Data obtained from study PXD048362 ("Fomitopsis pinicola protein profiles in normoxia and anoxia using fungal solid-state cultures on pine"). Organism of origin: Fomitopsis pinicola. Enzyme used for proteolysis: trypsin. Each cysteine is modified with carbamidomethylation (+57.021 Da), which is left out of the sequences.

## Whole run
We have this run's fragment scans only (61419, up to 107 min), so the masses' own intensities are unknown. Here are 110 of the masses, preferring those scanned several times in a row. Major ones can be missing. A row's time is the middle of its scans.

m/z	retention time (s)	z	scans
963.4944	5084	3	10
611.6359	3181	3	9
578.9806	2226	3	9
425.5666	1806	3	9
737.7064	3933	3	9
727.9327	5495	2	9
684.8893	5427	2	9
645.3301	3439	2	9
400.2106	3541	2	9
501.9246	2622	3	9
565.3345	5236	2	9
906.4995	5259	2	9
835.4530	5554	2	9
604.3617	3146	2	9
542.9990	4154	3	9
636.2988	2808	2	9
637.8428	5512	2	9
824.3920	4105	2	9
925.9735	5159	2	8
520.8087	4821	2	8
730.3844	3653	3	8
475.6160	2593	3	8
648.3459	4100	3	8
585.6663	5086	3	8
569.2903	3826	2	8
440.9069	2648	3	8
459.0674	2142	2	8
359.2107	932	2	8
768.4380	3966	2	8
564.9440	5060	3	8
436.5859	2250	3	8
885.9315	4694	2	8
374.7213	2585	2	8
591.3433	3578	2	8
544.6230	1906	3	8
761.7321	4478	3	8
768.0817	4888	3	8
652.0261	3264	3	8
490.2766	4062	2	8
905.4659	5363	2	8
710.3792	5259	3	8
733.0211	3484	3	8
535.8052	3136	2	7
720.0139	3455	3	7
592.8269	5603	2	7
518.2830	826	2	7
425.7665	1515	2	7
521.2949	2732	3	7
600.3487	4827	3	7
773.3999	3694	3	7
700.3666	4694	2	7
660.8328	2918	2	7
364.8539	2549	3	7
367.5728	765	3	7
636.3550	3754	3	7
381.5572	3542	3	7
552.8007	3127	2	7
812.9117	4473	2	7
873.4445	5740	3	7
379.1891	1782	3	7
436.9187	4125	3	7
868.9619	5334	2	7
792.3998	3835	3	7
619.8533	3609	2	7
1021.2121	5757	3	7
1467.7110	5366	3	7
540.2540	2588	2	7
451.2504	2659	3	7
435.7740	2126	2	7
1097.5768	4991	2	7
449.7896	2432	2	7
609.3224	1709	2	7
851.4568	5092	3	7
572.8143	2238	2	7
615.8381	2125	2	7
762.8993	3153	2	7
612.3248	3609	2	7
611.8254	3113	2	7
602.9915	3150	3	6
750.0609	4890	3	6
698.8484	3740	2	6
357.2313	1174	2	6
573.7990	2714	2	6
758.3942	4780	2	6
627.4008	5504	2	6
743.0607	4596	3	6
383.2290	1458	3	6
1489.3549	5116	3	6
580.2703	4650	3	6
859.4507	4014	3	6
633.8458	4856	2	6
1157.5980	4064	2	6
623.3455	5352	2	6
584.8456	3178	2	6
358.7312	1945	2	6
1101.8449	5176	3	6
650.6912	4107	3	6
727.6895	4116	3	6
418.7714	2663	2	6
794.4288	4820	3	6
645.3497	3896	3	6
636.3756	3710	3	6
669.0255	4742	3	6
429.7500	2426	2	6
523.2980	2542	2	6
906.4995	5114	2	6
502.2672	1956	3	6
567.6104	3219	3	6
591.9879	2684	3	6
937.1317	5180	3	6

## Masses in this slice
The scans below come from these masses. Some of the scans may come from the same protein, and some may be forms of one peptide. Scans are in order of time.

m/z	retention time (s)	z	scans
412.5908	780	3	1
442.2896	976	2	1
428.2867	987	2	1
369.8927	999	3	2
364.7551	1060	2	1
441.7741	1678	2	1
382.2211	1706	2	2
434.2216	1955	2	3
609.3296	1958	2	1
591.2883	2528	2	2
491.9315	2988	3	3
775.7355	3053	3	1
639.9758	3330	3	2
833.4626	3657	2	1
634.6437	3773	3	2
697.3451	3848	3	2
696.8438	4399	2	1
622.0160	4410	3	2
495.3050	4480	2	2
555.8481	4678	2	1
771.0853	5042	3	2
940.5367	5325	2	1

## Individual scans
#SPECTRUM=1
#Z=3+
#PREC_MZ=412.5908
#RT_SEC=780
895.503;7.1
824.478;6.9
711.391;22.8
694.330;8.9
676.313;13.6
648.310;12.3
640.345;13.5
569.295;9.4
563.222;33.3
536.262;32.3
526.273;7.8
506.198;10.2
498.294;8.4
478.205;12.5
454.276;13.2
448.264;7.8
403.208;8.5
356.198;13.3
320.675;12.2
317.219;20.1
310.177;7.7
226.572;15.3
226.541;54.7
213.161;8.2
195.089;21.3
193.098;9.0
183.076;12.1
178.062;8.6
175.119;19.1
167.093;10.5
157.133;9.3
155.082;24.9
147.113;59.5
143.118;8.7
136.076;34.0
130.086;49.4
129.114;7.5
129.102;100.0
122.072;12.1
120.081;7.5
Best candidate: KLVALGKDHVR
Match confidence: 0.90
Source protein: NADP-dependent oxidoreductase domain-containing protein (FOMPIDRAFT_1022863, S8FMI1, Fomitopsis schrenkii)
Annotation: 175.119 (y1), 526.273 (y4), 711.391 (y6), 356.198 (y6^2+), 824.478 (y7), 895.503 (y8), 448.264 (y8^2+), 129.114 (imm R)

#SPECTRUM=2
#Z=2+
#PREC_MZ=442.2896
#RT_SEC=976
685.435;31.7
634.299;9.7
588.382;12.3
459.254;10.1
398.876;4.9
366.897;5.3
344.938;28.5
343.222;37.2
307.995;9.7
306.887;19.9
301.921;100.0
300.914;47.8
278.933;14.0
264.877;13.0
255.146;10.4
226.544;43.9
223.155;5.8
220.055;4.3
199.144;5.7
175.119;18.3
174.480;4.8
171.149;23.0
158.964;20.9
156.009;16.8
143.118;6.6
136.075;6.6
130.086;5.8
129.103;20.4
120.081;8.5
Best candidate: VVPSVVKR
Match confidence: 0.55
Close rivals: anything else, 0.45
Source protein: NADP-dependent oxidoreductase domain-containing protein (FOMPIDRAFT_1022863, S8FMI1, Fomitopsis schrenkii), if the peptide is right
Annotation: 175.119 (y1), 588.382 (y5), 685.435 (y6), 343.222 (y6^2+), 199.144 (b2), 171.149 (a2)

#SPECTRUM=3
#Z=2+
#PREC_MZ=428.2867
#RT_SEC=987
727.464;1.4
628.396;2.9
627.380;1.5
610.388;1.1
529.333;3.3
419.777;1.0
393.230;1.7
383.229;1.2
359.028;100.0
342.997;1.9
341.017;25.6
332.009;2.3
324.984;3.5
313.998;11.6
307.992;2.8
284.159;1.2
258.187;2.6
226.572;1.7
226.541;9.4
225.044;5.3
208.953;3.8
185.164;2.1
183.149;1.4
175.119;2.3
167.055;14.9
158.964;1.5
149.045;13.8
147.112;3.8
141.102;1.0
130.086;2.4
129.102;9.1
Best candidate: KVVPSVVK
Match confidence: 0.90
Source protein: NADP-dependent oxidoreductase domain-containing protein (FOMPIDRAFT_1022863, S8FMI1, Fomitopsis schrenkii)
Annotation: 147.112 (y1), 529.333 (y5), 628.396 (y6), 727.464 (y7), 610.388 (b6), 129.102 (y1-H2O), 130.086 (y1-NH3), 419.777 (prec-NH3^2+)

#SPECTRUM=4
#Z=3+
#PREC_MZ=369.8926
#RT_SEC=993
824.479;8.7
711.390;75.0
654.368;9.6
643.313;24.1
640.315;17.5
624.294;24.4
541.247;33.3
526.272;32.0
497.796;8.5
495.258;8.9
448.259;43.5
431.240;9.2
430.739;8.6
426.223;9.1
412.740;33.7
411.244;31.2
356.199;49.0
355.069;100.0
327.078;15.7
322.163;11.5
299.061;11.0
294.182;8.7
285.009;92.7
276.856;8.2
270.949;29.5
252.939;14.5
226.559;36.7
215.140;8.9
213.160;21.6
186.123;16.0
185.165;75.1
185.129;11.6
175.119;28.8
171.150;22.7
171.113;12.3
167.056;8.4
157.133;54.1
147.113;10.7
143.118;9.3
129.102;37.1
Compared with scan 1, this peptide measures about 128.09 Da lighter. The peaks in common include that scan's y1, y4, y6, y6^2+, y7 and y8^2+.
Best candidate: LVALGKDHVR
Match confidence: 0.99
Source protein: NADP-dependent oxidoreductase domain-containing protein (FOMPIDRAFT_1022863, S8FMI1, Fomitopsis schrenkii)
Annotation: 175.119 (y1), 411.244 (y3), 526.272 (y4), 654.368 (y5), 711.390 (y6), 356.199 (y6^2+), 824.479 (y7), 412.740 (y7^2+), 448.259 (y8^2+), 497.796 (y9^2+), 213.160 (b2), 185.165 (a2)

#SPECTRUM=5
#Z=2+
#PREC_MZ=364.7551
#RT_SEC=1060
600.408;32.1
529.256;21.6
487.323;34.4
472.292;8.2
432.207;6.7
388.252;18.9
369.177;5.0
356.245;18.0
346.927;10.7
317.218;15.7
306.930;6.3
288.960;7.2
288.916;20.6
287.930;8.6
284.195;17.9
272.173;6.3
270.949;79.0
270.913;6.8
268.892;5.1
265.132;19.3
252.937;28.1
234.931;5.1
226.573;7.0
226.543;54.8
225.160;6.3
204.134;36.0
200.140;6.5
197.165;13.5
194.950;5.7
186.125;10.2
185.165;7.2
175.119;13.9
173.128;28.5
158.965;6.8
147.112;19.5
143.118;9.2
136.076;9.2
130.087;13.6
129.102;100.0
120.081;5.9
Against scan 1, this peptide measures about 507.25 Da lighter. Shifted by that mass: that scan's y6 to 204.134 (y2 here), y7 to 317.218 (y3 here), y8 to 388.252 (y4 here).
Best candidate: KLVALGK
Match confidence: 0.98
Source protein: NADP-dependent oxidoreductase domain-containing protein (FOMPIDRAFT_1022863, S8FMI1, Fomitopsis schrenkii)
Annotation: 147.112 (y1), 204.134 (y2), 317.218 (y3), 388.252 (y4), 487.323 (y5), 600.408 (y6), 129.102 (y1-H2O), 130.087 (y1-NH3), 186.125 (y2-H2O), 225.160 (b2-NH3), 356.245 (prec-NH3^2+), 284.195 (int. LVA)

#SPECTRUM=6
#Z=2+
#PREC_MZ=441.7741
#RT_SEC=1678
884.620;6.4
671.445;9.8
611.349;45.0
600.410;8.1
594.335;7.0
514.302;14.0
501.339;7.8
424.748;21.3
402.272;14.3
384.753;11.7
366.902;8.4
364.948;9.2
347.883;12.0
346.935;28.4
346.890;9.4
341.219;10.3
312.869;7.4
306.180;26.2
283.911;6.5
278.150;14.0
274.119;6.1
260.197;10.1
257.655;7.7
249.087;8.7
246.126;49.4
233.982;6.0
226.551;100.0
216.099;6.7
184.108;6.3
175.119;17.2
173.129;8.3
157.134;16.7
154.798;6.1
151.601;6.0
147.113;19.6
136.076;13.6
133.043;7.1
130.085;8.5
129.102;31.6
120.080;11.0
Best candidate: NPAVVAAIK
Match confidence: 0.99
Source protein: Lon protease homolog, mitochondrial (PIM1, S8E9Q2, Fomitopsis schrenkii)
Annotation: 147.113 (y1), 260.197 (y2), 402.272 (y4), 501.339 (y5), 600.410 (y6), 671.445 (y7), 384.753 (y8^2+), 129.102 (y1-H2O), 130.085 (y1-NH3), 184.108 (a2)

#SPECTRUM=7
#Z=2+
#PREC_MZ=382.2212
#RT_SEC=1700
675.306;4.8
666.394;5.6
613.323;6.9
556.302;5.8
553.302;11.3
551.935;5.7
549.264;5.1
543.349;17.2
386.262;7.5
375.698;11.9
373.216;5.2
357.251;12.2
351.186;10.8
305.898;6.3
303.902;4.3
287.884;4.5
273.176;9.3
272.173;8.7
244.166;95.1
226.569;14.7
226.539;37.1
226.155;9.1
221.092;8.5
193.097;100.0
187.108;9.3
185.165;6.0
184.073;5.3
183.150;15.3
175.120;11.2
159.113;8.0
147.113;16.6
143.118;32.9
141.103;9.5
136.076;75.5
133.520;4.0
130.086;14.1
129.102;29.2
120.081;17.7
Best candidate: GYSVIPK
Match confidence: 0.90
Source protein: NADP-dependent oxidoreductase domain-containing protein (FOMPIDRAFT_1022863, S8FMI1, Fomitopsis schrenkii)
Annotation: 147.113 (y1), 244.166 (y2), 357.251 (y3), 543.349 (y5), 221.092 (b2), 129.102 (y1-H2O), 130.086 (y1-NH3), 226.155 (y2-H2O), 193.097 (a2), 373.216 (prec-H2O^2+), 159.113 (int. SV-CO), 187.108 (int. SV), 136.076 (imm Y)

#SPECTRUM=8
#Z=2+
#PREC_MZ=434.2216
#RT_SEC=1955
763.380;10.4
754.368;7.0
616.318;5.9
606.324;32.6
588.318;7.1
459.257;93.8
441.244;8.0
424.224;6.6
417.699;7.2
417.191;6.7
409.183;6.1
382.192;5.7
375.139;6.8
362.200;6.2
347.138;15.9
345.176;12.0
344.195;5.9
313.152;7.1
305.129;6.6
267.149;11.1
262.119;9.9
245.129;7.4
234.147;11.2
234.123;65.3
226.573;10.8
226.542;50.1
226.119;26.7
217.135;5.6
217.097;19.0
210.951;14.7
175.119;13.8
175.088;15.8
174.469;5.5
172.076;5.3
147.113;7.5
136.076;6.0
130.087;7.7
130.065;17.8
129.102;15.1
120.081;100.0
Best candidate: NFFPQSK
Match confidence: 0.99
Source protein: NADP-dependent oxidoreductase domain-containing protein (FOMPIDRAFT_1022863, S8FMI1, Fomitopsis schrenkii)
Annotation: 147.113 (y1), 234.147 (y2), 362.200 (y3), 459.257 (y4), 606.324 (y5), 262.119 (b2), 409.183 (b3), 129.102 (y1-H2O), 130.087 (y1-NH3), 344.195 (y3-H2O), 345.176 (y3-NH3), 441.244 (y4-H2O), 588.318 (y5-H2O), 234.123 (a2), 217.135 (int. FP-CO), 226.119 (int. PQ), 245.129 (int. FP), 313.152 (int. PQS), 120.081 (imm F)

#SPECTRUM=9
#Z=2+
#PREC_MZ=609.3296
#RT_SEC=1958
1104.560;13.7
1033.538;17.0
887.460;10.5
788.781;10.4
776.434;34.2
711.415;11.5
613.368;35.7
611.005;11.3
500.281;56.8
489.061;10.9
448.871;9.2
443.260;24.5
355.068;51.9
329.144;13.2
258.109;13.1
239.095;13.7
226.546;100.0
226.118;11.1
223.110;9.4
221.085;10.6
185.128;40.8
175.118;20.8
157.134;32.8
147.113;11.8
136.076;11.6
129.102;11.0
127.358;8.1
Best candidate: IAEQYLGPQAK
Match confidence: 0.99
Source protein: Lon protease homolog, mitochondrial (PIM1, S8E9Q2, Fomitopsis schrenkii)
Annotation: 147.113 (y1), 443.260 (y4), 500.281 (y5), 613.368 (y6), 776.434 (y7), 1033.538 (y9), 1104.560 (y10), 185.128 (b2), 129.102 (y1-H2O), 887.460 (y8-NH3), 157.134 (a2), 226.118 (int. PQ), 258.109 (int. EQ), 329.144 (int. AEQ), 136.076 (imm Y)

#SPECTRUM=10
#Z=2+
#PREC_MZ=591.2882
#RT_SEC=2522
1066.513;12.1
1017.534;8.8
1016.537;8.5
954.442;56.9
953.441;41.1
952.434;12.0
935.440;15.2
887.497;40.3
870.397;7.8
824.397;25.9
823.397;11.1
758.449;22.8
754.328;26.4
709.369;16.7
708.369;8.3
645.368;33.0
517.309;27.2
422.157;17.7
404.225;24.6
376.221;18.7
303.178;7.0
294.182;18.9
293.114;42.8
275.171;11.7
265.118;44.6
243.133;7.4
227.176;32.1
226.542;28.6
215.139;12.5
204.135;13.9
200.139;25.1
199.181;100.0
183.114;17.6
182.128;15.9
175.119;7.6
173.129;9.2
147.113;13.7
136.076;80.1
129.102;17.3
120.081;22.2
Best candidate: QVSLSEEDFK
Match confidence: 0.90
Source protein: NADP-dependent oxidoreductase domain-containing protein (FOMPIDRAFT_1022863, S8FMI1, Fomitopsis schrenkii)
Annotation: 147.113 (y1), 294.182 (y2), 754.328 (y6), 954.442 (y8), 129.102 (y1-H2O), 870.397 (b8-H2O), 200.139 (a2), 120.081 (imm F)
Probable second peptide in the scan: YEELQITAGR (2+, m/z 590.31): 175.119 (y1), 293.114 (b2), 303.178 (y3), 404.225 (y4), 422.157 (b3), 517.309 (y5), 645.368 (y6), 758.449 (y7), 887.497 (y8), 1016.537 (y9)

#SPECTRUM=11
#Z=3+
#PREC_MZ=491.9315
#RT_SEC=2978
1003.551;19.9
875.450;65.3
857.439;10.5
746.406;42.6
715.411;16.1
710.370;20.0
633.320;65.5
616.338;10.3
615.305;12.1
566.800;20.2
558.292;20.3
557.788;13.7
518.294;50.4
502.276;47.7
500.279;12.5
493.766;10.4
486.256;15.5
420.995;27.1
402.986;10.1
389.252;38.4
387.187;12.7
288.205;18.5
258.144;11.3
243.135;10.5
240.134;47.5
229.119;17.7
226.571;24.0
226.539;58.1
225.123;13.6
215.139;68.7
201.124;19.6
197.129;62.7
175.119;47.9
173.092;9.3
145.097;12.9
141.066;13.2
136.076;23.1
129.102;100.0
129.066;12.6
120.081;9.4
Best candidate: ELVEKELDETLR
Match confidence: 0.99
Source protein: NADP-dependent oxidoreductase domain-containing protein (FOMPIDRAFT_1022863, S8FMI1, Fomitopsis schrenkii)
Annotation: 175.119 (y1), 288.205 (y2), 389.252 (y3), 518.294 (y4), 633.320 (y5), 746.406 (y6), 875.450 (y7), 1003.551 (y8), 502.276 (y8^2+), 566.800 (y9^2+), 616.338 (y10^2+), 243.135 (b2), 500.279 (y4-H2O), 615.305 (y5-H2O), 857.439 (y7-H2O), 493.766 (y8-NH3^2+), 557.788 (y9-H2O^2+), 558.292 (y9-NH3^2+), 225.123 (b2-H2O), 710.370 (b6-H2O), 215.139 (a2), 486.256 (prec-NH3^3+), 201.124 (int. VE-CO), 229.119 (int. VE), 240.134 (int. EK-H2O), 258.144 (int. EK), 387.187 (int. EKE)

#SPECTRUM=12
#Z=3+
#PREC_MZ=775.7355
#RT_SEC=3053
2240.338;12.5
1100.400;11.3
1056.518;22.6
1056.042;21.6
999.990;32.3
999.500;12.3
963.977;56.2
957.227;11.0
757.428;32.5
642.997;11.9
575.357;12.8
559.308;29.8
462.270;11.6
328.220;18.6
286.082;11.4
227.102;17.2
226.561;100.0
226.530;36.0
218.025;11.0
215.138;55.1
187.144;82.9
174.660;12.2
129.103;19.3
Best candidate: TIIAPEANRTDIEENVPESVK
Match confidence: 0.60
Close rivals: anything else, 0.40
Source protein: Lon protease homolog, mitochondrial (PIM1, S8E9Q2, Fomitopsis schrenkii), if the peptide is right
Annotation: 559.308 (y5), 963.977 (y17^2+), 999.500 (y18^2+), 1056.042 (y19^2+), 215.138 (b2), 328.220 (b3), 129.103 (y1-H2O), 187.144 (a2), 227.102 (int. PE)

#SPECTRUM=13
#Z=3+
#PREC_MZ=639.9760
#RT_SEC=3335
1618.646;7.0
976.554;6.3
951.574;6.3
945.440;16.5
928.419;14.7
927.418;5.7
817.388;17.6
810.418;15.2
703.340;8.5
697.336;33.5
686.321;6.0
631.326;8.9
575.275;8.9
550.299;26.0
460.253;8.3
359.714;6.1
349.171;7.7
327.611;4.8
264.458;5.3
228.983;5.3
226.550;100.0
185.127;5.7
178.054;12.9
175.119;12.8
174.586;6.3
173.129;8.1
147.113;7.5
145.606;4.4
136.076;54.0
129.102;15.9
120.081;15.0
Best candidate: HLDLAM[Oxidation]IYQNQDEVGR
Match confidence: 0.99
Source protein: NADP-dependent oxidoreductase domain-containing protein (FOMPIDRAFT_1022863, S8FMI1, Fomitopsis schrenkii)
Annotation: 175.119 (y1), 460.253 (y4), 575.275 (y5), 703.340 (y6), 817.388 (y7), 945.440 (y8), 550.299 (b5), 697.336 (b6), 349.171 (b6^2+), 810.418 (b7), 928.419 (y8-NH3), 174.586 (b3-H2O^2+), 185.127 (int. LA), 136.076 (imm Y)

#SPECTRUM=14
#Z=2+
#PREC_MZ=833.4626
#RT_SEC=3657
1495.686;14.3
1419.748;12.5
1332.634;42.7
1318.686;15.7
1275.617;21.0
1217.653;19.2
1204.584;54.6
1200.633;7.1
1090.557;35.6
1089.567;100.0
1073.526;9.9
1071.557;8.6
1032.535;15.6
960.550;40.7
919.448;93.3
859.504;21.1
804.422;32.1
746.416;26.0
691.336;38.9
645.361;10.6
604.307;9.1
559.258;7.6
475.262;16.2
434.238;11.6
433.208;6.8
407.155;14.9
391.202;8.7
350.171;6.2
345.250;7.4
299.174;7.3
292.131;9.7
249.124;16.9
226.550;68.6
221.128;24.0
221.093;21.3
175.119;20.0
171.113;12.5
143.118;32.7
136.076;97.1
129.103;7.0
Best candidate: not identified
Seems to contain ions of: GIYGADGIDLSETAQR (2+, m/z 833.41): 171.113 (b2), 175.119 (y1), 475.262 (y4), 604.307 (y5), 691.336 (y6), 804.422 (y7), 919.448 (y8), 1032.535 (y9), 1204.584 (y11), 1275.617 (y12), 1332.634 (y13)

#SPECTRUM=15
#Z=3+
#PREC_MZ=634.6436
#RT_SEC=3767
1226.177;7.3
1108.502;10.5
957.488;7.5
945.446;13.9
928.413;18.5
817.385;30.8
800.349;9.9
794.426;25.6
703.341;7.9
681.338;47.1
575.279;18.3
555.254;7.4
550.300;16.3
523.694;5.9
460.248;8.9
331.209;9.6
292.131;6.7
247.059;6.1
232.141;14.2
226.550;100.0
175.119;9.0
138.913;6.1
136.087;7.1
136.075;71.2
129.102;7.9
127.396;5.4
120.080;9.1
Against scan 13, this peptide measures about 16.00 Da lighter. Recurring here: scan 13's b5, y1, y4, y5, y6, y7 and y8. Shifted by that mass: scan 13's b6 to 681.338, b7 to 794.426.
Best candidate: HLDLAMIYQNQDEVGR
Match confidence: 0.99
Source protein: NADP-dependent oxidoreductase domain-containing protein (FOMPIDRAFT_1022863, S8FMI1, Fomitopsis schrenkii)
Annotation: 175.119 (y1), 232.141 (y2), 331.209 (y3), 460.248 (y4), 575.279 (y5), 703.341 (y6), 817.385 (y7), 945.446 (y8), 1108.502 (y9), 550.300 (b5), 681.338 (b6), 794.426 (b7), 957.488 (b8), 800.349 (y7-NH3), 928.413 (y8-NH3), 292.131 (int. YQ), 136.075 (imm Y)

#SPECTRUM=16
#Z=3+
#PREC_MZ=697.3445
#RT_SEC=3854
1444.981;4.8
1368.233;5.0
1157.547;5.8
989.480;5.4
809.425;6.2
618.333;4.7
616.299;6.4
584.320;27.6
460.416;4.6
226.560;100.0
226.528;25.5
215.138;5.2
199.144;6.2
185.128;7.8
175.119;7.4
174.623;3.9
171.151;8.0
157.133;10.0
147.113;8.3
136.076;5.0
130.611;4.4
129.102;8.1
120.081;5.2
Best candidate: unassigned

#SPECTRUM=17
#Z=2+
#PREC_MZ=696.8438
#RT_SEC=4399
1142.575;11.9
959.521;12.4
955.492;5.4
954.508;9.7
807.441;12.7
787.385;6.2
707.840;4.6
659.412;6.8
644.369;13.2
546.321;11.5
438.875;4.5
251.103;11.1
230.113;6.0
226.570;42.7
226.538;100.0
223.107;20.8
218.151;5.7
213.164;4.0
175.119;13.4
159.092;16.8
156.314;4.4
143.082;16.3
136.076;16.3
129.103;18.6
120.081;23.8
Best candidate: SYSTFYGLIGER
Match confidence: 0.90
Source protein: MI domain-containing protein (FOMPIDRAFT_1148765, S8E5C5, Fomitopsis schrenkii)
Annotation: 175.119 (y1), 644.369 (y6), 807.441 (y7), 954.508 (y8), 1142.575 (y10), 251.103 (b2), 223.107 (a2), 120.081 (imm F), 136.076 (imm Y)

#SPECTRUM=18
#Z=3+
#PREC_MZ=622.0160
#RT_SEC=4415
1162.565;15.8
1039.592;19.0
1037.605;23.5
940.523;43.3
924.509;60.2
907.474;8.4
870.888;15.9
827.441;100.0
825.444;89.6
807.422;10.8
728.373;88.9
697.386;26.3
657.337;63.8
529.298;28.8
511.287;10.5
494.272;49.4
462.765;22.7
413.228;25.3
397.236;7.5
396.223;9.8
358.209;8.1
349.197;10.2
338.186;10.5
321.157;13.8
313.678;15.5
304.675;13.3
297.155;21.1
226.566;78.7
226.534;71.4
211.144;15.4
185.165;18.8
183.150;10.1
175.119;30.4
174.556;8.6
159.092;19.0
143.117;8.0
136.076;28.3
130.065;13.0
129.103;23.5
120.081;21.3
Best candidate: KLDATPAQVLVAYGVYR
Match confidence: 0.99
Source protein: NADP-dependent oxidoreductase domain-containing protein (FOMPIDRAFT_1022863, S8FMI1, Fomitopsis schrenkii)
Annotation: 175.119 (y1), 338.186 (y2), 494.272 (y4), 657.337 (y5), 728.373 (y6), 827.441 (y7), 940.523 (y8), 1039.592 (y9), 529.298 (b5), 313.678 (b6^2+), 697.386 (b7), 349.197 (b7^2+), 825.444 (b8), 413.228 (b8^2+), 924.509 (b9), 462.765 (b9^2+), 1037.605 (b10), 321.157 (y2-NH3), 511.287 (b5-H2O), 304.675 (b6-H2O^2+), 907.474 (b9-NH3), 297.155 (int. PAQ), 396.223 (int. PAQV), 136.076 (imm Y)

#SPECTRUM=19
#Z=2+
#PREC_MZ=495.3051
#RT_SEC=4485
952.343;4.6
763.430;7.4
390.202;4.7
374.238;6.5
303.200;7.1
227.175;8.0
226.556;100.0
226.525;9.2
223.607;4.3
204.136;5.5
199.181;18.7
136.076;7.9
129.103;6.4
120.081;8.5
Best candidate: ILEFLAVGK
Match confidence: 0.99
Source protein: Lon protease homolog, mitochondrial (PIM1, S8E9Q2, Fomitopsis schrenkii)
Annotation: 204.136 (y2), 303.200 (y3), 374.238 (y4), 763.430 (y7), 227.175 (b2), 129.103 (y1-H2O), 199.181 (a2), 390.202 (int. LEF), 120.081 (imm F)

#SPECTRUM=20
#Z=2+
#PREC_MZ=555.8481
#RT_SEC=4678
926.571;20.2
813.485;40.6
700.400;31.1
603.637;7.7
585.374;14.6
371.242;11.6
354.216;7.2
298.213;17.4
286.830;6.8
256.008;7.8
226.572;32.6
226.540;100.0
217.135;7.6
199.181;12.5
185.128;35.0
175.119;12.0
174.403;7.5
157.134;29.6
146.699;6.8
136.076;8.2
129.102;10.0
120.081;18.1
Best candidate: ALLLDLTPVR
Match confidence: 0.99
Source protein: AAA+ ATPase domain-containing protein (FOMPIDRAFT_1043545, S8DSE0, Fomitopsis schrenkii)
Annotation: 175.119 (y1), 371.242 (y3), 585.374 (y5), 700.400 (y6), 813.485 (y7), 926.571 (y8), 185.128 (b2), 298.213 (b3), 354.216 (y3-NH3), 157.134 (a2)

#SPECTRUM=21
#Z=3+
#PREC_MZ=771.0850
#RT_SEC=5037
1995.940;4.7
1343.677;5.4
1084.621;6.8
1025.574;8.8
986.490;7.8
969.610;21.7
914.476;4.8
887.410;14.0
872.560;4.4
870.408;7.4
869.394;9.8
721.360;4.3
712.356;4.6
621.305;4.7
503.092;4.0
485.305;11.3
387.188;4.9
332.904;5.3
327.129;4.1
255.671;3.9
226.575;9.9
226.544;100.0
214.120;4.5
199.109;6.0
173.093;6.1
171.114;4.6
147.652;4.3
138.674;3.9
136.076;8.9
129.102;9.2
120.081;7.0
Best candidate: EASGLKDADVQLDPTAIDVLIK
Match confidence: 0.60
Close rivals: anything else, 0.40
Source protein: Lon protease homolog, mitochondrial (PIM1, S8E9Q2, Fomitopsis schrenkii), if the peptide is right
Annotation: 872.560 (y8), 969.610 (y9), 485.305 (y9^2+), 1084.621 (y10), 887.410 (b9), 986.490 (b10), 129.102 (y1-H2O), 327.129 (b4-H2O), 869.394 (b9-H2O), 173.093 (a2)

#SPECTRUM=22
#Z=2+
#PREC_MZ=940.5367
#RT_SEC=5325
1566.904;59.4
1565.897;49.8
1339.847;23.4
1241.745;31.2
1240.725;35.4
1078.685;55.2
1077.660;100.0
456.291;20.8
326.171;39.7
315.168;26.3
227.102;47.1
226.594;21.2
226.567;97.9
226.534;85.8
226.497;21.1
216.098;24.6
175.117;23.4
Best candidate: QSVPEVYPQVLALPIAR
Match confidence: 0.90
Source protein: Lon protease homolog, mitochondrial (PIM1, S8E9Q2, Fomitopsis schrenkii)
Annotation: 175.117 (y1), 456.291 (y4), 1077.660 (y10), 1240.725 (y11), 1565.897 (y14), 216.098 (b2), 315.168 (b3), 326.171 (int. VPE), 1566.904 (y14 iso1)

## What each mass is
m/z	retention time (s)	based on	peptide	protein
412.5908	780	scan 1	KLVALGKDHVR	NADP-dependent oxidoreductase domain-containing protein (S8FMI1)
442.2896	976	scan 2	VVPSVVKR (uncertain)	NADP-dependent oxidoreductase domain-containing protein (S8FMI1), if the peptide is right
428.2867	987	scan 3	KVVPSVVK	NADP-dependent oxidoreductase domain-containing protein (S8FMI1)
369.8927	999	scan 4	LVALGKDHVR	NADP-dependent oxidoreductase domain-containing protein (S8FMI1)
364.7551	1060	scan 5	KLVALGK	NADP-dependent oxidoreductase domain-containing protein (S8FMI1)
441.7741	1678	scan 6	NPAVVAAIK	PIM1
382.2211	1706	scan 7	GYSVIPK	NADP-dependent oxidoreductase domain-containing protein (S8FMI1)
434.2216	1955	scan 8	NFFPQSK	NADP-dependent oxidoreductase domain-containing protein (S8FMI1)
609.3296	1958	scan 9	IAEQYLGPQAK	PIM1
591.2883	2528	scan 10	QVSLSEEDFK	NADP-dependent oxidoreductase domain-containing protein (S8FMI1)
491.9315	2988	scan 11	ELVEKELDETLR	NADP-dependent oxidoreductase domain-containing protein (S8FMI1)
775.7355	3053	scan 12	TIIAPEANRTDIEENVPESVK (uncertain)	PIM1, if the peptide is right
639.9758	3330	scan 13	HLDLAM[Oxidation]IYQNQDEVGR	NADP-dependent oxidoreductase domain-containing protein (S8FMI1)
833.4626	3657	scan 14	no label	-
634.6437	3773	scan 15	HLDLAMIYQNQDEVGR	NADP-dependent oxidoreductase domain-containing protein (S8FMI1)
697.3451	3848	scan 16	no label	-
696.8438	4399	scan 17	SYSTFYGLIGER	MI domain-containing protein (S8E5C5)
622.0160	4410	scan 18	KLDATPAQVLVAYGVYR	NADP-dependent oxidoreductase domain-containing protein (S8FMI1)
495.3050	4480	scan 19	ILEFLAVGK	PIM1
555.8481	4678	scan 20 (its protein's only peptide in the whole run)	ALLLDLTPVR	AAA+ ATPase domain-containing protein (S8DSE0) (rests on one peptide)
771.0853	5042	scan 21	EASGLKDADVQLDPTAIDVLIK (uncertain)	PIM1, if the peptide is right
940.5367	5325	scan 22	QSVPEVYPQVLALPIAR	PIM1

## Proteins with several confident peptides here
- Scans 1, 3, 4, 5, 7, 8, 10, 11, 13, 15 and 18: 10 peptides of NADP-dependent oxidoreductase domain-containing protein (FOMPIDRAFT_1022863, S8FMI1, Fomitopsis schrenkii). These scans cover residues 44-59, 63-70, 88-99, 126-132, 239-262 and 275-295 of its 326 residues. Scan 2 may belong here too.
- Scans 6, 9, 19 and 22: 4 peptides of Lon protease homolog, mitochondrial (PIM1, S8E9Q2, Fomitopsis schrenkii). These scans cover residues 155-171, 186-194, 542-550 and 710-720 of its 1067 residues. Scans 12 and 21 may belong here too.